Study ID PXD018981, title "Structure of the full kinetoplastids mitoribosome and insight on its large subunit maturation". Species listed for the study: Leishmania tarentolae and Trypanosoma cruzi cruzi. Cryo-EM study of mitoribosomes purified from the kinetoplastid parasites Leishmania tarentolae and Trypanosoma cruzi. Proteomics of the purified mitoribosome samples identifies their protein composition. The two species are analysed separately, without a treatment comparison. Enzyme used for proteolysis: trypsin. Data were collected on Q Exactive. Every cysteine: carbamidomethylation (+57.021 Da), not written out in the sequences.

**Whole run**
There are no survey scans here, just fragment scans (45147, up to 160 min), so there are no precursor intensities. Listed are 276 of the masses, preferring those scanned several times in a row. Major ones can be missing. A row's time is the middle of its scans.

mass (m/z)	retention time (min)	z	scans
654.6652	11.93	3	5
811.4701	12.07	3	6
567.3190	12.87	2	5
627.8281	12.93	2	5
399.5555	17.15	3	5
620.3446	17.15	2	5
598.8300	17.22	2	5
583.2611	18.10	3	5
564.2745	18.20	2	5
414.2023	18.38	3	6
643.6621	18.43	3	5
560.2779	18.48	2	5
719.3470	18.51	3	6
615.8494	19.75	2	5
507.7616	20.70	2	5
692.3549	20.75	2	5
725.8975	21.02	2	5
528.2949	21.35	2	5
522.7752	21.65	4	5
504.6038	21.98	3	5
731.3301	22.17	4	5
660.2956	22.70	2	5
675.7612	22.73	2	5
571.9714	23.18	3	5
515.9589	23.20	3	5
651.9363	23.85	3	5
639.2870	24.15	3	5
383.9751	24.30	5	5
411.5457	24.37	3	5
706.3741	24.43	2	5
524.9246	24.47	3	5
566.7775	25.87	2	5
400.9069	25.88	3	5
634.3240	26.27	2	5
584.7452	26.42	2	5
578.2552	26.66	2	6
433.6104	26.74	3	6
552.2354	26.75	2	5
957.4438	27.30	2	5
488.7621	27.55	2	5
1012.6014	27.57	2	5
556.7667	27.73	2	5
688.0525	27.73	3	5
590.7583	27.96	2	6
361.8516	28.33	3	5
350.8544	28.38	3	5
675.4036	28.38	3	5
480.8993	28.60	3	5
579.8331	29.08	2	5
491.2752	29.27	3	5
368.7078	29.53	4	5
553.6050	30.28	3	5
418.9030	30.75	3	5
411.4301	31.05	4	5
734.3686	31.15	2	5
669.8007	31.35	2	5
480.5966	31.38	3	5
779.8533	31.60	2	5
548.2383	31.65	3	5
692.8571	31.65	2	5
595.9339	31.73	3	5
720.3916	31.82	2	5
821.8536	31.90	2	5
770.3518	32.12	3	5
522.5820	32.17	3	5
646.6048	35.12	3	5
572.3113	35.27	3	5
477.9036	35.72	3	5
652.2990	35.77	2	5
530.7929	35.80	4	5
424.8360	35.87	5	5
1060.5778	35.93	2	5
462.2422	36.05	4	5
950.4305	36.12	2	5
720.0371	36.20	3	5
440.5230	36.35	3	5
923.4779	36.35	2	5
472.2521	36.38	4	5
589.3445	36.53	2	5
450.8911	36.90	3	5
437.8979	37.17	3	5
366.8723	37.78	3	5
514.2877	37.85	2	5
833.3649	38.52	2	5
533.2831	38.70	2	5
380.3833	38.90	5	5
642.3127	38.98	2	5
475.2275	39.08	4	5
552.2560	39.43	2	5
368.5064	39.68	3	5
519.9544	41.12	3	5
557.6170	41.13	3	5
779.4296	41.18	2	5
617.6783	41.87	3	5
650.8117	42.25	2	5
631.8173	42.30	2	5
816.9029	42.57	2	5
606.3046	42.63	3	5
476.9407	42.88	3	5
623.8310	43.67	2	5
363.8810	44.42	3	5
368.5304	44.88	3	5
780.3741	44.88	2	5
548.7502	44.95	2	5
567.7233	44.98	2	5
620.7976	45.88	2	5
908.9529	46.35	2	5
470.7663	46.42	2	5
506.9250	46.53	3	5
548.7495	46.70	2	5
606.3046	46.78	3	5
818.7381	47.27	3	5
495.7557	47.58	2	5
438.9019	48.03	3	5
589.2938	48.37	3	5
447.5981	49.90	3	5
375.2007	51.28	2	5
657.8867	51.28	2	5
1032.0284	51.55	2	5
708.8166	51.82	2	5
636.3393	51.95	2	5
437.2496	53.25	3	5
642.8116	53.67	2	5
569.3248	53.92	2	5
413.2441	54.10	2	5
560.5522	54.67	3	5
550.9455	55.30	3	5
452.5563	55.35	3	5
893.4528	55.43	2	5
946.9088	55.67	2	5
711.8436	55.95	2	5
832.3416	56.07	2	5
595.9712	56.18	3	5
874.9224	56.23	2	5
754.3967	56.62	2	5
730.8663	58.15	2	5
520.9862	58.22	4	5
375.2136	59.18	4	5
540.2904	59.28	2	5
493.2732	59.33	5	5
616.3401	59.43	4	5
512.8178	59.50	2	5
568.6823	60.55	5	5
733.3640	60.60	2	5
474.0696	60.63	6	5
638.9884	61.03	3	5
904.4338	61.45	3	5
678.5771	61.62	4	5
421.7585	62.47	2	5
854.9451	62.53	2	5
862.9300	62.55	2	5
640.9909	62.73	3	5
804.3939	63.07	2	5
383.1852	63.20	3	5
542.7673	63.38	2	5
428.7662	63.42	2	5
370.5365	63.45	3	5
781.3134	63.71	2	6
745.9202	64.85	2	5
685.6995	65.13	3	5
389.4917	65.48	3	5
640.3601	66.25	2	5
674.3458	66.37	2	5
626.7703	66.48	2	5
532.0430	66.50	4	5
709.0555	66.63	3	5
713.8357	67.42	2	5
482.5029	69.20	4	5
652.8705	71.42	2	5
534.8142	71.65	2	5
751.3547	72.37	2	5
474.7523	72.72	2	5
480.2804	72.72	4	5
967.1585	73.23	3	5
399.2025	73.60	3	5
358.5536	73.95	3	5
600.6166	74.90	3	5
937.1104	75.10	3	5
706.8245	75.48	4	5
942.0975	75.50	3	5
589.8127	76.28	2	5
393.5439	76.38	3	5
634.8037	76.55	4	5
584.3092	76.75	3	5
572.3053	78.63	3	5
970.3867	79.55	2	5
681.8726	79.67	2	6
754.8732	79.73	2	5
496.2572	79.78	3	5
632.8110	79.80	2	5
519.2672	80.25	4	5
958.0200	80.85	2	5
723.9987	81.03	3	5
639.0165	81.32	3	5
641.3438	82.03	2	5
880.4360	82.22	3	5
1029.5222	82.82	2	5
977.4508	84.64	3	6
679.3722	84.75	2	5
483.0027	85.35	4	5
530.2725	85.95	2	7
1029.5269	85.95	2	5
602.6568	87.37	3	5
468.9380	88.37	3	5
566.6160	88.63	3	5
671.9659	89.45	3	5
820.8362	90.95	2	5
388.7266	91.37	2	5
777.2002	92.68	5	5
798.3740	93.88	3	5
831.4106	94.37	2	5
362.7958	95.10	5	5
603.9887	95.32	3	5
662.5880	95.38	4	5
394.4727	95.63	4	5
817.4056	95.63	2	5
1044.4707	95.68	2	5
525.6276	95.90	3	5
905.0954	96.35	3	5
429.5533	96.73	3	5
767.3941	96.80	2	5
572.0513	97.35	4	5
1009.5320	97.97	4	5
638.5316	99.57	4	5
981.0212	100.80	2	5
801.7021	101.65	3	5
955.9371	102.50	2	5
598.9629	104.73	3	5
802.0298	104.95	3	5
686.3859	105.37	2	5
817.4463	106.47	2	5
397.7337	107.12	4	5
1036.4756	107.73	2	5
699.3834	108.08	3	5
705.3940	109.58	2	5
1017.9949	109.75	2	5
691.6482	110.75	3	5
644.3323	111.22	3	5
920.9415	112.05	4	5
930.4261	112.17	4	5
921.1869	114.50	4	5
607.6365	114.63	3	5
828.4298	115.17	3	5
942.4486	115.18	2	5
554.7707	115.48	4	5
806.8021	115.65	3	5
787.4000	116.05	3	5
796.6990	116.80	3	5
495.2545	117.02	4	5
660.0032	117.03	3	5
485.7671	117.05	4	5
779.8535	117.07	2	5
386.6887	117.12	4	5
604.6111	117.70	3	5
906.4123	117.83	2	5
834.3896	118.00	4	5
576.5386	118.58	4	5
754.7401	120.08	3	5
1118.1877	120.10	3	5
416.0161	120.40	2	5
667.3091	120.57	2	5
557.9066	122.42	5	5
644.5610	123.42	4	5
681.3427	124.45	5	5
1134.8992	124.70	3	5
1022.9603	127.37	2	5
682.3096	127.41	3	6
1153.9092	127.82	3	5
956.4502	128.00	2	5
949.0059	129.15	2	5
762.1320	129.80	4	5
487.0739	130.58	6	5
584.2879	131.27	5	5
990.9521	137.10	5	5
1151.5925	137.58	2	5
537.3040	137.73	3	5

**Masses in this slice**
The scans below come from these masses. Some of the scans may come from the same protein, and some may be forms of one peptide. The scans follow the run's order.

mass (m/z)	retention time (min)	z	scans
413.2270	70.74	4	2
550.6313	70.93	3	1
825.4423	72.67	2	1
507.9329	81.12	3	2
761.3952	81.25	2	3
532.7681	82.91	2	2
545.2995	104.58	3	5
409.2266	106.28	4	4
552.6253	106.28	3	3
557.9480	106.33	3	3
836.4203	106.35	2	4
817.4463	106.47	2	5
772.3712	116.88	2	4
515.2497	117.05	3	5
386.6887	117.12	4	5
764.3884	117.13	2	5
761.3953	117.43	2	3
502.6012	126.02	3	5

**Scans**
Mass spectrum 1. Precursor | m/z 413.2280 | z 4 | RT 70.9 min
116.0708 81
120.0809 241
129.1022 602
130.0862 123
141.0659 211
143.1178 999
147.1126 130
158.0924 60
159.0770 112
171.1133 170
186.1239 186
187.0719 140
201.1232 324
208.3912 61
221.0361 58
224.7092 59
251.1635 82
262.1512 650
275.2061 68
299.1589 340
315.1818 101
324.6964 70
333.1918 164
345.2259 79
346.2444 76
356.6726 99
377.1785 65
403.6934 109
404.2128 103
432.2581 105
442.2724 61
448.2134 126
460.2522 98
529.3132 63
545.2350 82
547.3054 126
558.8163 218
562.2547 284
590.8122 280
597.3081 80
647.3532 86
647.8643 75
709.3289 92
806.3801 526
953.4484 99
Ion assignments: 147.1126 = y1 +K; 275.2061 = y2 +K; 346.2444 = y3 +A; 432.2581 = y7^2; 547.3054 = y9^2 +TE; 590.8122 = y10^2 +S; 647.3532 = y11^2 +I; 171.1133 = b2 +GL; 129.1022 = y1-H2O; 130.0862 = y1-NH3; 558.8163 = y10-CH4SO^2; 143.1178 = a2
Ranked matches: {"GLADISTEM[+15.9949]KELAKK": 0.90}
Protein: dihydrolipoyllysine-residue acetyltransferase (ECC02_005820, A0A7J6Y4U5, Trypanosoma cruzi)

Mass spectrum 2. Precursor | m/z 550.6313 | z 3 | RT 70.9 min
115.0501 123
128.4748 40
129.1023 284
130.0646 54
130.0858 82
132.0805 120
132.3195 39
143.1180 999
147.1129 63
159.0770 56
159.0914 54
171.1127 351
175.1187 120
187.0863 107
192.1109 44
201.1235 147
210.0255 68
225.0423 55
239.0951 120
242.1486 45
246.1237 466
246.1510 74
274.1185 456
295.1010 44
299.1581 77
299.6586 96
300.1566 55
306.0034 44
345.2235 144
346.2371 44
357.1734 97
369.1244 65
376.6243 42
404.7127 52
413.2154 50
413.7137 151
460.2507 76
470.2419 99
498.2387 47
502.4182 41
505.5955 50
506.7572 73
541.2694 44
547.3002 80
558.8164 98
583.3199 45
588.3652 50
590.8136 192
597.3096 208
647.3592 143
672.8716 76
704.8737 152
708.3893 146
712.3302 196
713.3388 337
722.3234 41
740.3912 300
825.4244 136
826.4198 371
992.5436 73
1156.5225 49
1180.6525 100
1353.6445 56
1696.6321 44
The same neutral mass as scan 1, in a different charge state and at about the same time. Shared peaks include scan 1's b2, y1, y9^2, y10^2 and y11^2.
Ion assignments: 147.1129 = y1 +K; 588.3652 = y5; 992.5436 = y8 +EM[+15.9949]K; 547.3002 = y9^2 +T; 590.8136 = y10^2 +S; 647.3592 = y11^2 +I; 704.8737 = y12^2 +D; 740.3912 = y13^2 +A; 171.1127 = b2 +GL; 242.1486 = b3 +A; 357.1734 = b4 +D; 129.1023 = y1-H2O; 130.0858 = y1-NH3; 558.8164 = y10-CH4SO^2; 672.8716 = y12-CH4SO^2; 708.3893 = y13-CH4SO^2; 143.1180 = a2; 300.1566 = int LAD
Ranked matches: {"GLADISTEM[+15.9949]KELAKK": 0.99}
Protein: dihydrolipoyllysine-residue acetyltransferase (ECC02_005820, A0A7J6Y4U5, Trypanosoma cruzi)
Another precursor seems to contribute: SWLDHDVAR [z=2] - 175.1187 = y1; 274.1185 = b2; 345.2235 = y3; 460.2507 = y4; 597.3096 = y5; 825.4244 = y7

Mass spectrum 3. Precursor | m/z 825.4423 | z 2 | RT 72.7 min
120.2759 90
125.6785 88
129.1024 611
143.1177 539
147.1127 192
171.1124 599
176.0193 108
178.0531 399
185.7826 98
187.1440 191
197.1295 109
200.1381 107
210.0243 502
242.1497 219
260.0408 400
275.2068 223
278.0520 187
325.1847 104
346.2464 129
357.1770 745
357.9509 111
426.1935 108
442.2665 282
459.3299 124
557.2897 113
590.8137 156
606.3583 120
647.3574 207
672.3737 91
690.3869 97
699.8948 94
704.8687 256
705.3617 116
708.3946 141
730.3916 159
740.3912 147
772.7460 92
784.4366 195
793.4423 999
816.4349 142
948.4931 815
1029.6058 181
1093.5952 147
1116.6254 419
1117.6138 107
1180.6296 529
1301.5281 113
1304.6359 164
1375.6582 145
Same neutral mass as scan 2, at another charge, but 2 min later. Recurring here: scan 2's b2, b3, b4, y1, y10^2, y11^2, y12^2 and y13^2.
Ion assignments: 147.1127 = y1 +K; 275.2068 = y2 +K; 346.2464 = y3 +A; 459.3299 = y4 +L; 1093.5952 = y9; 1180.6296 = y10 +S; 590.8137 = y10^2; 647.3574 = y11^2 +I; 704.8687 = y12^2 +D; 740.3912 = y13^2 +A; 171.1124 = b2 +GL; 242.1497 = b3 +A; 357.1770 = b4 +D; 557.2897 = b6 +IS; 1304.6359 = b12; 1375.6582 = b13 +A; 129.1024 = y1-H2O; 1116.6254 = y10-CH4SO; 708.3946 = y13-CH4SO^2; 143.1177 = a2; 793.4423 = prec-CH4SO^2; 816.4349 = prec-H2O^2; 442.2665 = int KELA
Ranked matches: {"GLADISTEM[+15.9949]KELAKK": 0.99}
Protein: dihydrolipoyllysine-residue acetyltransferase (ECC02_005820, A0A7J6Y4U5, Trypanosoma cruzi)

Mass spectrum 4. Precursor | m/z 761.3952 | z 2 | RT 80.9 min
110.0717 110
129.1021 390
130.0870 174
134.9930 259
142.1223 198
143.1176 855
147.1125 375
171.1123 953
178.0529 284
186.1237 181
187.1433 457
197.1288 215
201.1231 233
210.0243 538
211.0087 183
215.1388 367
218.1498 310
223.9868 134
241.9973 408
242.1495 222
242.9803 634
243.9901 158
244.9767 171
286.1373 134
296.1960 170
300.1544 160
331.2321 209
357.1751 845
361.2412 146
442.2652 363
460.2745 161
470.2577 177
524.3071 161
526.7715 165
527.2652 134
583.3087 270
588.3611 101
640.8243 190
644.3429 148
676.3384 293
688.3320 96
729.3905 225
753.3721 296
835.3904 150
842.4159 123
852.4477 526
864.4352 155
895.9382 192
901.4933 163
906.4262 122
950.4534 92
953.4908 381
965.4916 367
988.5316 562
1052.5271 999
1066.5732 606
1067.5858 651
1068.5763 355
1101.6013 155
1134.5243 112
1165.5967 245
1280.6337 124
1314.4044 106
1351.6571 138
Against scan 3, this peptide measures about 128.09 Da lighter. Recurring here: scan 3's b2, b3, b4 and y1. Moved by the same mass, divided by the ion's charge: that scan's y3 to 218.1498 (y2 here), y4 to 331.2321 (y3 here), y9 to 965.4916 (y8 here), y10 to 1052.5271 (y9 here), y10^2 to 526.7715 (y9^2 here).
Ion assignments: 147.1125 = y1 +K; 218.1498 = y2 +A; 331.2321 = y3 +L; 460.2745 = y4 +E; 588.3611 = y5 +K; 864.4352 = y7 +EM[+15.9949]; 965.4916 = y8 +T; 1052.5271 = y9 +S; 526.7715 = y9^2; 1165.5967 = y10 +I; 583.3087 = y10^2; 1280.6337 = y11 +D; 640.8243 = y11^2; 1351.6571 = y12 +A; 676.3384 = y12^2; 171.1123 = b2 +GL; 242.1495 = b3 +A; 357.1751 = b4 +D; 470.2577 = b5 +I; 688.3320 = b13^2; 129.1021 = y1-H2O; 130.0870 = y1-NH3; 201.1231 = y2-NH3; 442.2652 = y4-H2O; 901.4933 = y8-CH4SO; 988.5316 = y9-CH4SO; 644.3429 = y12-CH4SO^2; 143.1176 = a2; 729.3905 = prec-CH4SO^2; 300.1544 = int LAD
Ranked matches: {"GLADISTEM[+15.9949]KELAK": 0.99}
Protein: dihydrolipoyllysine-residue acetyltransferase (ECC02_005820, A0A7J6Y4U5, Trypanosoma cruzi)

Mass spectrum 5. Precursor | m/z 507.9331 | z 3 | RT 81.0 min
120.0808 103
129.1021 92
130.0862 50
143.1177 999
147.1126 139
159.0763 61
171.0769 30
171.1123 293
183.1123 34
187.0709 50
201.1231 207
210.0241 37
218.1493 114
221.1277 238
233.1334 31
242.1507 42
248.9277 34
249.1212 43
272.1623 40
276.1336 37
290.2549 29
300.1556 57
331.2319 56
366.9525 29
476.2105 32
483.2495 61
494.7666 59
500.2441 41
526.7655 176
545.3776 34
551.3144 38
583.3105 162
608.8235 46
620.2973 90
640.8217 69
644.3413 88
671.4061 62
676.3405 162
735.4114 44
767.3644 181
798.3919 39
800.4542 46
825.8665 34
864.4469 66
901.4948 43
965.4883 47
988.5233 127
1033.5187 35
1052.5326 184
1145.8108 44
Same neutral mass as scan 4, at another charge and at about the same time. The peaks in common include scan 4's y3, y7, y8, y9, y9^2, y10^2, y11^2 and y12^2.
Ion assignments: 147.1126 = y1 +K; 218.1493 = y2 +A; 331.2319 = y3 +L; 735.4114 = y6 +M[+15.9949]KE; 864.4469 = y7 +E; 965.4883 = y8 +T; 483.2495 = y8^2; 1052.5326 = y9 +S; 526.7655 = y9^2; 583.3105 = y10^2 +I; 640.8217 = y11^2 +D; 676.3405 = y12^2 +A; 171.1123 = b2 +GL; 242.1507 = b3 +A; 129.1021 = y1-H2O; 130.0862 = y1-NH3; 201.1231 = y2-NH3; 671.4061 = y6-CH4SO; 800.4542 = y7-CH4SO; 901.4948 = y8-CH4SO; 988.5233 = y9-CH4SO; 494.7666 = y9-CH4SO^2; 608.8235 = y11-CH4SO^2; 644.3413 = y12-CH4SO^2; 143.1177 = a2; 159.0763 = int AD-CO; 187.0709 = int AD; 300.1556 = int LAD
Ranked matches: {"GLADISTEM[+15.9949]KELAK": 0.99}
Protein: dihydrolipoyllysine-residue acetyltransferase (ECC02_005820, A0A7J6Y4U5, Trypanosoma cruzi)

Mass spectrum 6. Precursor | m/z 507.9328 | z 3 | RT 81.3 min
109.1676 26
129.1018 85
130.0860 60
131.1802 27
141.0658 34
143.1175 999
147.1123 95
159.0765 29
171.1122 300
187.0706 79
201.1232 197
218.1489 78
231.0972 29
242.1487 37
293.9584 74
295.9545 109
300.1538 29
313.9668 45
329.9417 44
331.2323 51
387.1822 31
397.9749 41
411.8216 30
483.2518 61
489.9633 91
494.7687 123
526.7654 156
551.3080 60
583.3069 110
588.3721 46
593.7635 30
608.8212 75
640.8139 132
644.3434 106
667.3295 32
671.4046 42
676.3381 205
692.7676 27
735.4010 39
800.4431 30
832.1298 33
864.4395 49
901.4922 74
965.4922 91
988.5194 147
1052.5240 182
The same neutral mass as scan 4, in a different charge state and at about the same time. The peaks in common include scan 4's y5, y7, y8, y9, y9^2, y10^2, y11^2 and y12^2.
Ion assignments: 147.1123 = y1 +K; 218.1489 = y2 +A; 331.2323 = y3 +L; 588.3721 = y5 +KE; 735.4010 = y6 +M[+15.9949]; 864.4395 = y7 +E; 965.4922 = y8 +T; 483.2518 = y8^2; 1052.5240 = y9 +S; 526.7654 = y9^2; 583.3069 = y10^2 +I; 640.8139 = y11^2 +D; 676.3381 = y12^2 +A; 171.1122 = b2 +GL; 242.1487 = b3 +A; 129.1018 = y1-H2O; 130.0860 = y1-NH3; 201.1232 = y2-NH3; 671.4046 = y6-CH4SO; 800.4431 = y7-CH4SO; 901.4922 = y8-CH4SO; 988.5194 = y9-CH4SO; 494.7687 = y9-CH4SO^2; 551.3080 = y10-CH4SO^2; 608.8212 = y11-CH4SO^2; 644.3434 = y12-CH4SO^2; 667.3295 = y12-H2O^2; 143.1175 = a2; 159.0765 = int AD-CO; 187.0706 = int AD; 231.0972 = int TE; 300.1538 = int LAD; 387.1822 = int ADIS
Ranked matches: {"GLADISTEM[+15.9949]KELAK": 0.99}
Protein: dihydrolipoyllysine-residue acetyltransferase (ECC02_005820, A0A7J6Y4U5, Trypanosoma cruzi)

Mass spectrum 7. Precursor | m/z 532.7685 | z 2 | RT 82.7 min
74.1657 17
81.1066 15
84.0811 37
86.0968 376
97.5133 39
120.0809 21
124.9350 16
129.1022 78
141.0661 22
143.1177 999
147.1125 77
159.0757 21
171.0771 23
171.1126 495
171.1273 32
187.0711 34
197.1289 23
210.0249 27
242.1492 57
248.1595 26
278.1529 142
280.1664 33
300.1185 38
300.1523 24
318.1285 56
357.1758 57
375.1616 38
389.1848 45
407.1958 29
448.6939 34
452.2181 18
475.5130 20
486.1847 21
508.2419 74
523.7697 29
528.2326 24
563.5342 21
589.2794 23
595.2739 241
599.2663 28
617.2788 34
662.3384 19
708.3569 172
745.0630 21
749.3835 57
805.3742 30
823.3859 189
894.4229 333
Against scan 4, the neutral mass is about 457.25 Da lighter. The peaks in common include scan 4's b2, b3, b4 and y1. Shifted by that mass: scan 4's y8 to 508.2419 (y4 here), y9 to 595.2739 (y5 here), y10 to 708.3569 (y6 here), y11 to 823.3859 (y7 here), y12 to 894.4229 (y8 here).
Ion assignments: 147.1125 = y1 +K; 278.1529 = y2 +M; 407.1958 = y3 +E; 508.2419 = y4 +T; 595.2739 = y5 +S; 708.3569 = y6 +I; 823.3859 = y7 +D; 894.4229 = y8 +A; 171.1126 = b2 +GL; 242.1492 = b3 +A; 357.1758 = b4 +D; 129.1022 = y1-H2O; 389.1848 = y3-H2O; 805.3742 = y7-H2O; 143.1177 = a2; 159.0757 = int AD-CO; 187.0711 = int AD; 300.1185 = int STE-H2O; 300.1523 = int LAD; 318.1285 = int STE; 84.0811 = K-NH3 immonium; 86.0968 = L/I immonium
Ranked matches: {"GLADISTEMK": 0.99}
Protein: dihydrolipoyllysine-residue acetyltransferase (ECC02_005820, A0A7J6Y4U5, Trypanosoma cruzi)

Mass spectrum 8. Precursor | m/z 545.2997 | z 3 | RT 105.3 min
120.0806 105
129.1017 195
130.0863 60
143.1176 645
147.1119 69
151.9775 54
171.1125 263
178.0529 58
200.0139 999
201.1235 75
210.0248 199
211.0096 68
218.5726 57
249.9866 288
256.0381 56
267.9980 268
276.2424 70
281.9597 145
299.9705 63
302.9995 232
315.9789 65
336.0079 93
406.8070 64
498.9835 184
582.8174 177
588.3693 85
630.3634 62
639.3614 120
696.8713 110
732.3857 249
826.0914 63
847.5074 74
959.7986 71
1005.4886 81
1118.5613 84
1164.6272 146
Compared with scan 3, the neutral mass is about 15.99 Da lighter. Shared peaks include that scan's b2 and y1. Shifted by that mass, divided by the ion's charge: that scan's y10 to 1164.6272, y10^2 to 582.8174, y11^2 to 639.3614, y12^2 to 696.8713, y13^2 to 732.3857.
Ion assignments: 147.1119 = y1 +K; 588.3693 = y5; 847.5074 = y7 +MK; 1164.6272 = y10 +STE; 582.8174 = y10^2; 639.3614 = y11^2 +I; 696.8713 = y12^2 +D; 732.3857 = y13^2 +A; 171.1125 = b2 +GL; 129.1017 = y1-H2O; 130.0863 = y1-NH3; 143.1176 = a2
Ranked matches: {"GLADISTEMKELAKK": 0.99}
Protein: dihydrolipoyllysine-residue acetyltransferase (ECC02_005820, A0A7J6Y4U5, Trypanosoma cruzi)

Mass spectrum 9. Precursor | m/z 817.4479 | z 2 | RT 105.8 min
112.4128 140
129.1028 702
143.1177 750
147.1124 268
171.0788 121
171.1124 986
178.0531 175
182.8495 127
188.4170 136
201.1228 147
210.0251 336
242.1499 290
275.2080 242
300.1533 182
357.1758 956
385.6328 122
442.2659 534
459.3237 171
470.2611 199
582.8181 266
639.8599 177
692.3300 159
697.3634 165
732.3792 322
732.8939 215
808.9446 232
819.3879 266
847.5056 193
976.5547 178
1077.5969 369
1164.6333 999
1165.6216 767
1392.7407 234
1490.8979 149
Same neutral mass as scan 8, at another charge and at about the same time. Shared peaks include scan 8's b2, y1, y7, y10 and y10^2.
Ion assignments: 147.1124 = y1 +K; 275.2080 = y2 +K; 459.3237 = y4 +LA; 847.5056 = y7 +MKE; 976.5547 = y8 +E; 1077.5969 = y9 +T; 1164.6333 = y10 +S; 582.8181 = y10^2; 1392.7407 = y12 +DI; 171.1124 = b2 +GL; 242.1499 = b3 +A; 357.1758 = b4 +D; 470.2611 = b5 +I; 129.1028 = y1-H2O; 143.1177 = a2; 442.2659 = a5; 201.1228 = int IS; 300.1533 = int LAD
Ranked matches: {"GLADISTEMKELAKK": 0.99}
Protein: dihydrolipoyllysine-residue acetyltransferase (ECC02_005820, A0A7J6Y4U5, Trypanosoma cruzi)

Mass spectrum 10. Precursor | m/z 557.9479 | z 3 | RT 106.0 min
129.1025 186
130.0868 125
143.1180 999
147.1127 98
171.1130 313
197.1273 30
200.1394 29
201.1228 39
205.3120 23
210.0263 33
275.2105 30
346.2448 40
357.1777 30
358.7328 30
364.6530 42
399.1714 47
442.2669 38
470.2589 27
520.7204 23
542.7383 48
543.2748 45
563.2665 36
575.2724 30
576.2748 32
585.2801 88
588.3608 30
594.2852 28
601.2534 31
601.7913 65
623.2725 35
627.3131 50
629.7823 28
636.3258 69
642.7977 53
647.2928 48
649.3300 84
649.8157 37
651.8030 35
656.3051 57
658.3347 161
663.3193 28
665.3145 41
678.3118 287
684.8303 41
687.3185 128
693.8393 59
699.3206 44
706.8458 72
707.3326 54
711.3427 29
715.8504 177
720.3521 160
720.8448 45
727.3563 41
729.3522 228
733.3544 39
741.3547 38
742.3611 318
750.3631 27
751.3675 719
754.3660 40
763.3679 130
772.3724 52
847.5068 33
Relative to scan 9, this peptide measures about 37.94 Da heavier. Recurring here: that scan's b2, b4, b5, y1, y2 and y7. Shifted by that mass, divided by the ion's charge: that scan's y10^2 to 601.7913.
Ion assignments: 147.1127 = y1 +K; 275.2105 = y2 +K; 346.2448 = y3 +A; 358.7328 = y6^2 +KEL; 847.5068 = y7 +M; 601.7913 = y10^2 +STE[+37.9469]; 715.8504 = y12^2 +DI; 751.3675 = y13^2 +A; 171.1130 = b2 +GL; 357.1777 = b4 +AD; 470.2589 = b5 +I; 658.3347 = b7 +ST; 542.7383 = b10^2 +E[+37.9469]MK; 699.3206 = b13^2 +ELA; 763.3679 = b14^2 +K; 129.1025 = y1-H2O; 130.0868 = y1-NH3; 649.3300 = y11-H2O^2; 649.8157 = y11-NH3^2; 706.8458 = y12-H2O^2; 707.3326 = y12-NH3^2; 742.3611 = y13-H2O^2; 754.3660 = b14-H2O^2; 143.1180 = a2; 442.2669 = a5; 200.1394 = int AK; 201.1228 = int IS
Ranked matches: {"GLADISTEMKELAKK, carrying a calcium ion in place of two protons (+37.947 Da) at an undetermined site": 0.90}
Protein: dihydrolipoyllysine-residue acetyltransferase (ECC02_005820, A0A7J6Y4U5, Trypanosoma cruzi)

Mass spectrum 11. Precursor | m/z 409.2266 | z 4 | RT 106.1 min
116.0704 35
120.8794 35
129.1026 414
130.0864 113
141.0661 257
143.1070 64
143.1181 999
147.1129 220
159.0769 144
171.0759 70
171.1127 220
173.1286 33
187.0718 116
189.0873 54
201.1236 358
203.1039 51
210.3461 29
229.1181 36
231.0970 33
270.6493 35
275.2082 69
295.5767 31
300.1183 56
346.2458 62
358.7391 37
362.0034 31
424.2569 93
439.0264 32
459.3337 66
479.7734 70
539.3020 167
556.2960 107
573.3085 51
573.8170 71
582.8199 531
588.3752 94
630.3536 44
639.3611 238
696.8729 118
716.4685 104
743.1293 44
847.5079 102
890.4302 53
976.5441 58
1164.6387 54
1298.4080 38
Same neutral mass as scan 8, in a different charge state. The peaks in common include scan 8's b2, y1, y5, y7, y10, y10^2, y11^2 and y12^2.
Ion assignments: 147.1129 = y1 +K; 275.2082 = y2 +K; 346.2458 = y3 +A; 459.3337 = y4 +L; 588.3752 = y5 +E; 716.4685 = y6 +K; 358.7391 = y6^2; 847.5079 = y7 +M; 424.2569 = y7^2; 976.5441 = y8 +E; 539.3020 = y9^2 +T; 1164.6387 = y10 +S; 582.8199 = y10^2; 639.3611 = y11^2 +I; 696.8729 = y12^2 +D; 171.1127 = b2 +GL; 129.1026 = y1-H2O; 130.0864 = y1-NH3; 479.7734 = y8-H2O^2; 573.8170 = y10-H2O^2; 630.3536 = y11-H2O^2; 143.1181 = a2; 159.0769 = int AD-CO; 171.0759 = int ST-H2O; 173.1286 = int IS-CO; 187.0718 = int AD; 189.0873 = int ST; 201.1236 = int IS; 203.1039 = int TE-CO; 229.1181 = int DI; 231.0970 = int TE
Ranked matches: {"GLADISTEMKELAKK": 0.99}
Protein: dihydrolipoyllysine-residue acetyltransferase (ECC02_005820, A0A7J6Y4U5, Trypanosoma cruzi)

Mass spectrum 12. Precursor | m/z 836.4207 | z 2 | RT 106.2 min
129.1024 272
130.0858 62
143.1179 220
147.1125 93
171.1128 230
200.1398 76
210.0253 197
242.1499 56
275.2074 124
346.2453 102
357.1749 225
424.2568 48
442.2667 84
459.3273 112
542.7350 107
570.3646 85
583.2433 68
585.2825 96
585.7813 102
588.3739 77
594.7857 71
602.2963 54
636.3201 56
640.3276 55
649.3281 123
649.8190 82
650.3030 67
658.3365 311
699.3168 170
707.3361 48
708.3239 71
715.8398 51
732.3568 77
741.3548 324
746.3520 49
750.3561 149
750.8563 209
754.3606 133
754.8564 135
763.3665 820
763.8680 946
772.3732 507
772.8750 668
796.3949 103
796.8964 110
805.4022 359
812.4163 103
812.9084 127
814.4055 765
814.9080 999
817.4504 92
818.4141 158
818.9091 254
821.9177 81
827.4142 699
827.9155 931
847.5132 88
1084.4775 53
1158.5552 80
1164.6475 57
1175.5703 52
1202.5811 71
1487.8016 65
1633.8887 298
Same neutral mass as scan 10, in a different charge state and at about the same time. Recurring here: that scan's b10^2, b13^2, b14^2, y1, y2, y3, y7 and y12^2.
Ion assignments: 147.1125 = y1 +K; 275.2074 = y2 +K; 346.2453 = y3 +A; 459.3273 = y4 +L; 588.3739 = y5 +E; 847.5132 = y7 +MK; 424.2568 = y7^2; 1202.5811 = y10 +STE[+37.9469]; 715.8398 = y12^2 +DI; 171.1128 = b2 +GL; 242.1499 = b3 +A; 357.1749 = b4 +D; 658.3365 = b7 +IST; 1084.4775 = b10 +E[+37.9469]MK; 542.7350 = b10^2; 699.3168 = b13^2 +ELA; 763.3665 = b14^2 +K; 129.1024 = y1-H2O; 130.0858 = y1-NH3; 570.3646 = y5-H2O; 649.3281 = y11-H2O^2; 649.8190 = y11-NH3^2; 707.3361 = y12-NH3^2; 640.3276 = b7-H2O; 754.3606 = b14-H2O^2; 754.8564 = b14-NH3^2; 143.1179 = a2; 827.4142 = prec-H2O^2; 827.9155 = prec-NH3^2; 200.1398 = int AK; 442.2667 = int KELA; 763.8680 = b14^2 M+1
Ranked matches: {"GLADISTEMKELAKK with a calcium ion in place of two protons (+37.947 Da); the site is not settled": 0.90}
Protein: dihydrolipoyllysine-residue acetyltransferase (ECC02_005820, A0A7J6Y4U5, Trypanosoma cruzi)

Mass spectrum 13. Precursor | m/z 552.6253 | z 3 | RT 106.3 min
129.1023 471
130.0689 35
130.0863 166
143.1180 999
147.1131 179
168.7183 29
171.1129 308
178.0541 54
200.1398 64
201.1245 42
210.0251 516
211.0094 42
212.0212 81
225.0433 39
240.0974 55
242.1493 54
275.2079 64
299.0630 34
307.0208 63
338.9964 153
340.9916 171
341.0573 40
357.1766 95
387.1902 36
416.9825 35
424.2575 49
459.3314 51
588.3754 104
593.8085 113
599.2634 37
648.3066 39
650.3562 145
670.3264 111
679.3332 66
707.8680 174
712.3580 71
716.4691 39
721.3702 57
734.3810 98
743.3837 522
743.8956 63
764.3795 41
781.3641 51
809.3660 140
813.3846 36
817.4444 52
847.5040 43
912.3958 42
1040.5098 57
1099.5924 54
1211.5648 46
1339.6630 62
Relative to scan 9, the neutral mass is about 21.97 Da heavier. The peaks in common include that scan's b2, b3, b4, y1, y2, y4 and y7. Moved by the same mass, divided by the ion's charge: scan 9's y9 to 1099.5924, y10^2 to 593.8085.
Ion assignments: 147.1131 = y1 +K; 275.2079 = y2 +K; 459.3314 = y4 +LA; 588.3754 = y5 +E; 716.4691 = y6 +K; 847.5040 = y7 +M; 424.2575 = y7^2; 1099.5924 = y9 +TE[+21.9819]; 593.8085 = y10^2 +S; 650.3562 = y11^2 +I; 707.8680 = y12^2 +D; 743.3837 = y13^2 +A; 171.1129 = b2 +GL; 242.1493 = b3 +A; 357.1766 = b4 +D; 809.3660 = b8; 129.1023 = y1-H2O; 130.0863 = y1-NH3; 734.3810 = y13-H2O^2; 143.1180 = a2; 200.1398 = int AK; 201.1245 = int IS; 387.1902 = int ADIS
Ranked matches: {"GLADISTEMKELAKK with a sodium ion in place of a proton (+21.982 Da); the site is not settled": 0.90}
Protein: dihydrolipoyllysine-residue acetyltransferase (ECC02_005820, A0A7J6Y4U5, Trypanosoma cruzi)

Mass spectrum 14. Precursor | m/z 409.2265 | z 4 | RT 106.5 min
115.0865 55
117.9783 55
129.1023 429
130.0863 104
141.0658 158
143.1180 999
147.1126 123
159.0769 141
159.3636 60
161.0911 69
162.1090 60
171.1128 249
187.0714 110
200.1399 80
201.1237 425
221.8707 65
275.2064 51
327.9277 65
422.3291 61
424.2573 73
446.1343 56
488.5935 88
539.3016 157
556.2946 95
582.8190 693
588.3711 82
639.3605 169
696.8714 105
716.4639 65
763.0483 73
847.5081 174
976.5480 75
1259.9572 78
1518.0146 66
Same neutral mass as scan 8, at another charge. Shared peaks include scan 8's b2, y1, y5, y7, y10^2, y11^2 and y12^2.
Ion assignments: 147.1126 = y1 +K; 275.2064 = y2 +K; 588.3711 = y5 +ELA; 716.4639 = y6 +K; 847.5081 = y7 +M; 424.2573 = y7^2; 976.5480 = y8 +E; 539.3016 = y9^2 +T; 582.8190 = y10^2 +S; 639.3605 = y11^2 +I; 696.8714 = y12^2 +D; 488.5935 = y13^3 +A; 171.1128 = b2 +GL; 129.1023 = y1-H2O; 130.0863 = y1-NH3; 143.1180 = a2; 159.0769 = int AD-CO; 187.0714 = int AD; 200.1399 = int AK; 201.1237 = int IS
Ranked matches: {"GLADISTEMKELAKK": 0.99}
Protein: dihydrolipoyllysine-residue acetyltransferase (ECC02_005820, A0A7J6Y4U5, Trypanosoma cruzi)

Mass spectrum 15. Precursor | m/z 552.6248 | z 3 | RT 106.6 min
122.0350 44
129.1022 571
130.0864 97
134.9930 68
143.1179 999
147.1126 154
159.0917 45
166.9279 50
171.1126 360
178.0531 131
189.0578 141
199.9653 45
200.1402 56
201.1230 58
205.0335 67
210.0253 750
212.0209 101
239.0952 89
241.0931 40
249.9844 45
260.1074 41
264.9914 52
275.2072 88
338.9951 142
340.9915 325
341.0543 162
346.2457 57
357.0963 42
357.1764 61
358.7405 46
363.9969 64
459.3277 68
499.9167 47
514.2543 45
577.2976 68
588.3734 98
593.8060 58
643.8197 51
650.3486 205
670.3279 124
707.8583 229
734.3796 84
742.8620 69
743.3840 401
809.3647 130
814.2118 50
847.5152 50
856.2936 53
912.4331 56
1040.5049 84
The same precursor as scan 13 and at about the same time. Recurring here: scan 13's y2, y4, y5, y7, y10^2, y11^2, y12^2 and y13^2.
Ion assignments: 147.1126 = y1 +K; 275.2072 = y2 +K; 346.2457 = y3 +A; 459.3277 = y4 +L; 588.3734 = y5 +E; 358.7405 = y6^2 +K; 847.5152 = y7 +M; 593.8060 = y10^2 +STE[+21.9819]; 650.3486 = y11^2 +I; 707.8583 = y12^2 +D; 743.3840 = y13^2 +A; 171.1126 = b2 +GL; 357.1764 = b4 +AD; 809.3647 = b8; 129.1022 = y1-H2O; 130.0864 = y1-NH3; 734.3796 = y13-H2O^2; 143.1179 = a2; 200.1402 = int AK; 201.1230 = int IS
Ranked matches: {"GLADISTEMKELAKK plus a sodium ion in place of a proton (+21.982 Da), site not determined": 0.90}
Protein: dihydrolipoyllysine-residue acetyltransferase (ECC02_005820, A0A7J6Y4U5, Trypanosoma cruzi)

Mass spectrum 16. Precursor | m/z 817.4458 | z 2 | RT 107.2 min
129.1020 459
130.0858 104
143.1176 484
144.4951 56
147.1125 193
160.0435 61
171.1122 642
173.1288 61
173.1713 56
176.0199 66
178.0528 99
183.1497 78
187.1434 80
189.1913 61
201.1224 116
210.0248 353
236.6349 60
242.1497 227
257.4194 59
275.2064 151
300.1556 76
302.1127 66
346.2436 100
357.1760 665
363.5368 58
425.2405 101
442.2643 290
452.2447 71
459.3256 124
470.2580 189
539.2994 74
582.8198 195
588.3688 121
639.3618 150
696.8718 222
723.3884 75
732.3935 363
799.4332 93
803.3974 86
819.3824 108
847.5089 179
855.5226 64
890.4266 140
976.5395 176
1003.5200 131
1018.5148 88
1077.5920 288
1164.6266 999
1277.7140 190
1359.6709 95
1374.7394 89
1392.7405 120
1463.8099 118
Same neutral mass as scan 14, in a different charge state. Recurring here: that scan's y2, y5, y7, y8, y9^2, y10^2, y11^2 and y12^2.
Ion assignments: 147.1125 = y1 +K; 275.2064 = y2 +K; 346.2436 = y3 +A; 459.3256 = y4 +L; 588.3688 = y5 +E; 847.5089 = y7 +MK; 976.5395 = y8 +E; 1077.5920 = y9 +T; 539.2994 = y9^2; 1164.6266 = y10 +S; 582.8198 = y10^2; 1277.7140 = y11 +I; 639.3618 = y11^2; 1392.7405 = y12 +D; 696.8718 = y12^2; 732.3935 = y13^2 +A; 171.1122 = b2 +GL; 242.1497 = b3 +A; 357.1760 = b4 +D; 470.2580 = b5 +I; 1359.6709 = b13; 129.1020 = y1-H2O; 130.0858 = y1-NH3; 1374.7394 = y12-H2O; 723.3884 = y13-H2O^2; 452.2447 = b5-H2O; 143.1176 = a2; 442.2643 = a5; 173.1288 = int IS-CO; 201.1224 = int IS; 300.1556 = int LAD
Ranked matches: {"GLADISTEMKELAKK": 0.99}
Protein: dihydrolipoyllysine-residue acetyltransferase (ECC02_005820, A0A7J6Y4U5, Trypanosoma cruzi)

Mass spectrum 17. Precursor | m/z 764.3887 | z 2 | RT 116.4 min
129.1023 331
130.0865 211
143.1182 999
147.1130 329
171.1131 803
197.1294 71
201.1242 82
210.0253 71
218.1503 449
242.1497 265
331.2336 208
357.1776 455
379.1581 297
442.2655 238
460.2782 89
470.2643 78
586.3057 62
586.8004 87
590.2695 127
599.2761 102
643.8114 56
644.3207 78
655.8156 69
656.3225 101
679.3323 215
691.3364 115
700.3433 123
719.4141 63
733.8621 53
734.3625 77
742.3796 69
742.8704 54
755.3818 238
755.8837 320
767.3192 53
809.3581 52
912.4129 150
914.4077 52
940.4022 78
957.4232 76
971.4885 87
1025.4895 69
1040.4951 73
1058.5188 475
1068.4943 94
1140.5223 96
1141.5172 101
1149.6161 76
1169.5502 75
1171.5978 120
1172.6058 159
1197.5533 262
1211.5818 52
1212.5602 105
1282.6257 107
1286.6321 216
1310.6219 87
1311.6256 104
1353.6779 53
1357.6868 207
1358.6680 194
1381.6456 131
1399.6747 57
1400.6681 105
Compared with scan 15, the neutral mass is about 128.09 Da lighter. Recurring here: scan 15's b2, b4, b8 and y1. Moved by the same mass, divided by the ion's charge: scan 15's y3 to 218.1503 (y2 here), y4 to 331.2336 (y3 here), y5 to 460.2782 (y4 here), y7 to 719.4141 (y6 here), y11^2 to 586.3057 (y10^2 here).
Ion assignments: 147.1130 = y1 +K; 218.1503 = y2 +A; 331.2336 = y3 +L; 460.2782 = y4 +E; 719.4141 = y6 +MK; 971.4885 = y8 +TE[+21.9819]; 1058.5188 = y9 +S; 1171.5978 = y10 +I; 586.3057 = y10^2; 1286.6321 = y11 +D; 643.8114 = y11^2; 1357.6868 = y12 +A; 679.3323 = y12^2; 171.1131 = b2 +GL; 242.1497 = b3 +A; 357.1776 = b4 +D; 470.2643 = b5 +I; 809.3581 = b8 +STE[+21.9819]; 940.4022 = b9 +M; 1068.4943 = b10 +K; 1197.5533 = b11 +E; 599.2761 = b11^2; 1310.6219 = b12 +L; 655.8156 = b12^2; 1381.6456 = b13 +A; 691.3364 = b13^2; 129.1023 = y1-H2O; 130.0865 = y1-NH3; 201.1242 = y2-NH3; 442.2655 = y4-H2O; 1040.4951 = y9-H2O; 590.2695 = b11-H2O^2; 143.1182 = a2; 912.4129 = a9; 1169.5502 = a11; 1282.6257 = a12; 1353.6779 = a13; 755.3818 = prec-H2O^2; 755.8837 = prec-NH3^2; 656.3225 = b12^2 M+1; 1172.6058 = y10 M+1; 1311.6256 = b12 M+1
Ranked matches: {"GLADISTEMKELAK with a sodium ion in place of a proton (+21.982 Da); the site is not settled": 0.90}
Protein: dihydrolipoyllysine-residue acetyltransferase (ECC02_005820, A0A7J6Y4U5, Trypanosoma cruzi)

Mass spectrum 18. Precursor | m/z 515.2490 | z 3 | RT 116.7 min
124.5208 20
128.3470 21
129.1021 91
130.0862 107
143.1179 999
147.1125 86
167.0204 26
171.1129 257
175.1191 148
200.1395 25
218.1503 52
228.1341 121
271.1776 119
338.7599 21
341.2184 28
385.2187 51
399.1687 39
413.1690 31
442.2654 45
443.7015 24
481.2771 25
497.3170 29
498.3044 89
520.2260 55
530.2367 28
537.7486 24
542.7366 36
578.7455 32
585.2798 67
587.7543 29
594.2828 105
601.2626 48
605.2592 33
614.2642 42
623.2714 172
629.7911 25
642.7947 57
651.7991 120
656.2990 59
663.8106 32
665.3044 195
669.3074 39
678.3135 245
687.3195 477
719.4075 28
Relative to scan 10, this peptide measures about 128.10 Da lighter. Recurring here: scan 10's b2, b10^2 and y1. Shifted by that mass, divided by the ion's charge: scan 10's y3 to 218.1503 (y2 here), y7 to 719.4075 (y6 here), y10^2 to 537.7486 (y9^2 here), y12^2 to 651.7991 (y11^2 here), y13^2 to 687.3195 (y12^2 here).
Ion assignments: 147.1125 = y1 +K; 218.1503 = y2 +A; 719.4075 = y6; 443.7015 = y7^2 +E[+37.9469]; 537.7486 = y9^2 +ST; 594.2828 = y10^2 +I; 651.7991 = y11^2 +D; 687.3195 = y12^2 +A; 171.1129 = b2 +GL; 542.7366 = b10^2; 129.1021 = y1-H2O; 130.0862 = y1-NH3; 200.1395 = y2-H2O; 442.2654 = y4-H2O; 585.2798 = y10-H2O^2; 642.7947 = y11-H2O^2; 678.3135 = y12-H2O^2; 143.1179 = a2
Ranked matches: {"GLADISTEMKELAK with a calcium ion in place of two protons (+37.947 Da); the site is not settled": 0.90}
Protein: dihydrolipoyllysine-residue acetyltransferase (ECC02_005820, A0A7J6Y4U5, Trypanosoma cruzi)

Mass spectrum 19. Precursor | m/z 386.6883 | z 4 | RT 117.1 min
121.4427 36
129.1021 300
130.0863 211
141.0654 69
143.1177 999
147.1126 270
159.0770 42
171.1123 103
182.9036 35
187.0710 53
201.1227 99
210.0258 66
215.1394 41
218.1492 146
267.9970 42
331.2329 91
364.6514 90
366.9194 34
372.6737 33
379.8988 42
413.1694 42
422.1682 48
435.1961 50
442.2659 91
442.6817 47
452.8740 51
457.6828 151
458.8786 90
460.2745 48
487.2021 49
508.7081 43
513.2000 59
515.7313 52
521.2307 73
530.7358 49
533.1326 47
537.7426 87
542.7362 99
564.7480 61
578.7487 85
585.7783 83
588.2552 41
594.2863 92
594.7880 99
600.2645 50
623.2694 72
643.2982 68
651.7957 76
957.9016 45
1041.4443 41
Same neutral mass as scan 18, in a different charge state and at about the same time. Shared peaks include scan 18's b2, b10^2, y1, y2, y9^2, y10^2 and y11^2.
Ion assignments: 147.1126 = y1 +K; 218.1492 = y2 +A; 331.2329 = y3 +L; 460.2745 = y4 +E; 537.7426 = y9^2; 594.2863 = y10^2 +I; 651.7957 = y11^2 +D; 171.1123 = b2 +GL; 542.7362 = b10^2; 129.1021 = y1-H2O; 130.0863 = y1-NH3; 201.1227 = y2-NH3; 442.2659 = y4-H2O; 143.1177 = a2; 159.0770 = int AD-CO; 187.0710 = int AD; 594.7880 = y10^2 M+1
Ranked matches: {"GLADISTEMKELAK + a calcium ion in place of two protons (+37.947 Da) (site open)": 0.90}
Protein: dihydrolipoyllysine-residue acetyltransferase (ECC02_005820, A0A7J6Y4U5, Trypanosoma cruzi)

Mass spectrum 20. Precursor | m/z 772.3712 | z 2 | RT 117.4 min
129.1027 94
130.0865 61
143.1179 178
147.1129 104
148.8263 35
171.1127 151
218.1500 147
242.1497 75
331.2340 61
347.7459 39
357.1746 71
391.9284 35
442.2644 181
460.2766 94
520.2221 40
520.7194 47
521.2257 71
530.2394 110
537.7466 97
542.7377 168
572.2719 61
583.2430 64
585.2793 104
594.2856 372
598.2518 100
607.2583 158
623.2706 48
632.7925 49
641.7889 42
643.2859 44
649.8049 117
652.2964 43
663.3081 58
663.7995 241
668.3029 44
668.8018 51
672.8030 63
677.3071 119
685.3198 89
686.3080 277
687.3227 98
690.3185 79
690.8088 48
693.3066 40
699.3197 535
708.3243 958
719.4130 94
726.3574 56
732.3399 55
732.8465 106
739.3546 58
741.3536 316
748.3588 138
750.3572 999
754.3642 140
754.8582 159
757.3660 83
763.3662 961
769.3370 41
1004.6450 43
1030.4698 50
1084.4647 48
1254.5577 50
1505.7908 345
Same neutral mass as scan 18, in a different charge state. The peaks in common include scan 18's b2, b10^2, y1, y2, y6, y9^2, y10^2 and y12^2.
Ion assignments: 147.1129 = y1 +K; 218.1500 = y2 +A; 331.2340 = y3 +L; 460.2766 = y4 +E; 719.4130 = y6 +MK; 537.7466 = y9^2 +STE[+37.9469]; 594.2856 = y10^2 +I; 687.3227 = y12^2 +AD; 171.1127 = b2 +GL; 242.1497 = b3 +A; 357.1746 = b4 +D; 1084.4647 = b10; 542.7377 = b10^2; 607.2583 = b11^2 +E; 663.7995 = b12^2 +L; 699.3197 = b13^2 +A; 129.1027 = y1-H2O; 130.0865 = y1-NH3; 442.2644 = y4-H2O; 585.2793 = y10-H2O^2; 643.2859 = y11-NH3^2; 598.2518 = b11-H2O^2; 690.3185 = b13-H2O^2; 690.8088 = b13-NH3^2; 143.1179 = a2; 763.3662 = prec-H2O^2
Ranked matches: {"GLADISTEMKELAK with a calcium ion in place of two protons (+37.947 Da) (unlocalised)": 0.90}
Protein: dihydrolipoyllysine-residue acetyltransferase (ECC02_005820, A0A7J6Y4U5, Trypanosoma cruzi)

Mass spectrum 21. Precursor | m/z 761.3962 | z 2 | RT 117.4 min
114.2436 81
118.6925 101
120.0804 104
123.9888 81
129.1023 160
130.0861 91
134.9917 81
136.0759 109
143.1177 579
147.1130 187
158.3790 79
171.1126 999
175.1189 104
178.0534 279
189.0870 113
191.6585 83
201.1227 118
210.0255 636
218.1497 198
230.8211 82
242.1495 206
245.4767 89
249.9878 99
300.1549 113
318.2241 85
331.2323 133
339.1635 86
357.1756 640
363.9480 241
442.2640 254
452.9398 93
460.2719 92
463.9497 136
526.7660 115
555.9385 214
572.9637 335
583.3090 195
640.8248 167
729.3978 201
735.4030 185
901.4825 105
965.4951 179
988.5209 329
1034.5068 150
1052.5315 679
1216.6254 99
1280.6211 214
The same neutral mass as scan 5, at another charge, but 36 min later. Recurring here: scan 5's y2, y3, y6, y8, y9, y9^2, y10^2 and y11^2.
Ion assignments: 147.1130 = y1 +K; 218.1497 = y2 +A; 331.2323 = y3 +L; 460.2719 = y4 +E; 735.4030 = y6 +M[+15.9949]K; 965.4951 = y8 +TE; 1052.5315 = y9 +S; 526.7660 = y9^2; 583.3090 = y10^2 +I; 1280.6211 = y11 +D; 640.8248 = y11^2; 171.1126 = b2 +GL; 242.1495 = b3 +A; 357.1756 = b4 +D; 129.1023 = y1-H2O; 130.0861 = y1-NH3; 201.1227 = y2-NH3; 442.2640 = y4-H2O; 1034.5068 = y9-H2O; 339.1635 = b4-H2O; 143.1177 = a2; 729.3978 = prec-CH4SO^2; 189.0870 = int ST; 300.1549 = int LAD
Ranked matches: {"GLADISTEM[+15.9949]KELAK": 0.99}
Protein: dihydrolipoyllysine-residue acetyltransferase (ECC02_005820, A0A7J6Y4U5, Trypanosoma cruzi)

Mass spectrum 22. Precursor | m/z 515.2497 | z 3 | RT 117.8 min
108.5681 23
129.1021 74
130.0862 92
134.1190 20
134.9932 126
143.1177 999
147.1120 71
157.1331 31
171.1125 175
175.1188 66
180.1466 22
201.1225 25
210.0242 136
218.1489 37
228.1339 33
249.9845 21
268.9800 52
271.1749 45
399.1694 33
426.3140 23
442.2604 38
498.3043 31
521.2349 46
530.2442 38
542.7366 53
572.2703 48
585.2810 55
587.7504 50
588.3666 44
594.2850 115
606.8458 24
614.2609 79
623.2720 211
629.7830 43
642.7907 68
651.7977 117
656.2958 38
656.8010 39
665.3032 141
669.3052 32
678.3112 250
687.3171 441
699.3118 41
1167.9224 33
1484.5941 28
Same neutral mass as scan 20, in a different charge state and at about the same time. The peaks in common include that scan's b2, b10^2, b13^2, y1, y2, y10^2 and y12^2.
Ion assignments: 147.1120 = y1 +K; 218.1489 = y2 +A; 588.3666 = y5 +KEL; 594.2850 = y10^2; 651.7977 = y11^2 +D; 687.3171 = y12^2 +A; 171.1125 = b2 +GL; 542.7366 = b10^2; 699.3118 = b13^2 +ELA; 129.1021 = y1-H2O; 130.0862 = y1-NH3; 201.1225 = y2-NH3; 442.2604 = y4-H2O; 585.2810 = y10-H2O^2; 642.7907 = y11-H2O^2; 678.3112 = y12-H2O^2; 143.1177 = a2
Ranked matches: {"GLADISTEMKELAK with a calcium ion in place of two protons (+37.947 Da) (unlocalised)": 0.90}
Protein: dihydrolipoyllysine-residue acetyltransferase (ECC02_005820, A0A7J6Y4U5, Trypanosoma cruzi)

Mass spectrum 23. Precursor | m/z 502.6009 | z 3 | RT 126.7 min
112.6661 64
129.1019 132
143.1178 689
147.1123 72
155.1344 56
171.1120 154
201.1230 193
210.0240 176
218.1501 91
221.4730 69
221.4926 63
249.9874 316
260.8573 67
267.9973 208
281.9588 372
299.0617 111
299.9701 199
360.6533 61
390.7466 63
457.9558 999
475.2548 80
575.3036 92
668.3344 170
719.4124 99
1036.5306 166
Compared with scan 4, the neutral mass is about 15.99 Da lighter. Shared peaks include that scan's b2, y1 and y2. Moved by the same mass, divided by the ion's charge: scan 4's y9 to 1036.5306, y10^2 to 575.3036, y12^2 to 668.3344.
Ion assignments: 147.1123 = y1 +K; 218.1501 = y2 +A; 719.4124 = y6; 475.2548 = y8^2 +TE; 1036.5306 = y9 +S; 575.3036 = y10^2 +I; 668.3344 = y12^2 +AD; 171.1120 = b2 +GL; 129.1019 = y1-H2O; 201.1230 = y2-NH3; 143.1178 = a2
Ranked matches: {"GLADISTEMKELAK": 0.99}
Protein: dihydrolipoyllysine-residue acetyltransferase (ECC02_005820, A0A7J6Y4U5, Trypanosoma cruzi)

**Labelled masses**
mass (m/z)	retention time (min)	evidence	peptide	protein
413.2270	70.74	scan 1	GLADISTEM[+15.9949]KELAKK	dihydrolipoyllysine-residue acetyltransferase (A0A7J6Y4U5)
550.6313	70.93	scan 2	GLADISTEM[+15.9949]KELAKK	dihydrolipoyllysine-residue acetyltransferase (A0A7J6Y4U5)
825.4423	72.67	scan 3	GLADISTEM[+15.9949]KELAKK	dihydrolipoyllysine-residue acetyltransferase (A0A7J6Y4U5)
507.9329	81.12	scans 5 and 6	GLADISTEM[+15.9949]KELAK	dihydrolipoyllysine-residue acetyltransferase (A0A7J6Y4U5)
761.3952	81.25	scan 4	GLADISTEM[+15.9949]KELAK	dihydrolipoyllysine-residue acetyltransferase (A0A7J6Y4U5)
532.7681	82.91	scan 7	GLADISTEMK	dihydrolipoyllysine-residue acetyltransferase (A0A7J6Y4U5)
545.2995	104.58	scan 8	GLADISTEMKELAKK	dihydrolipoyllysine-residue acetyltransferase (A0A7J6Y4U5)
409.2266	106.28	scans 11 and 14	GLADISTEMKELAKK	dihydrolipoyllysine-residue acetyltransferase (A0A7J6Y4U5)
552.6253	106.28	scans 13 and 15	GLADISTEMKELAKK plus a sodium ion in place of a proton (+21.982 Da), site not determined	dihydrolipoyllysine-residue acetyltransferase (A0A7J6Y4U5)
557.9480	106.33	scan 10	GLADISTEMKELAKK + a calcium ion in place of two protons (+37.947 Da) (site open)	dihydrolipoyllysine-residue acetyltransferase (A0A7J6Y4U5)
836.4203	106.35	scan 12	GLADISTEMKELAKK, carrying a calcium ion in place of two protons (+37.947 Da) at an undetermined site	dihydrolipoyllysine-residue acetyltransferase (A0A7J6Y4U5)
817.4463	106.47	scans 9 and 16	GLADISTEMKELAKK	dihydrolipoyllysine-residue acetyltransferase (A0A7J6Y4U5)
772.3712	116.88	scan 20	GLADISTEMKELAK plus a calcium ion in place of two protons (+37.947 Da), site not determined	dihydrolipoyllysine-residue acetyltransferase (A0A7J6Y4U5)
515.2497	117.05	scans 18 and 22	GLADISTEMKELAK with a calcium ion in place of two protons (+37.947 Da); the site is not settled	dihydrolipoyllysine-residue acetyltransferase (A0A7J6Y4U5)
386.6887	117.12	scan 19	GLADISTEMKELAK + a calcium ion in place of two protons (+37.947 Da) (site open)	dihydrolipoyllysine-residue acetyltransferase (A0A7J6Y4U5)
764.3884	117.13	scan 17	GLADISTEMKELAK, carrying a sodium ion in place of a proton (+21.982 Da) at an undetermined site	dihydrolipoyllysine-residue acetyltransferase (A0A7J6Y4U5)
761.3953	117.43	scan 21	GLADISTEM[+15.9949]KELAK	dihydrolipoyllysine-residue acetyltransferase (A0A7J6Y4U5)
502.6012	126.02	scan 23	GLADISTEMKELAK	dihydrolipoyllysine-residue acetyltransferase (A0A7J6Y4U5)

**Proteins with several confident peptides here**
- Scans 1, 2, 3, 4, 5, 6, 7, 8, 9, 10, 11, 12, 13, 14, 15, 16, 17, 18, 19, 20, 21, 22 and 23: 3 peptides of dihydrolipoyllysine-residue acetyltransferase (ECC02_005820, A0A7J6Y4U5, Trypanosoma cruzi). These scans cover residues 351-365 of its 471 residues.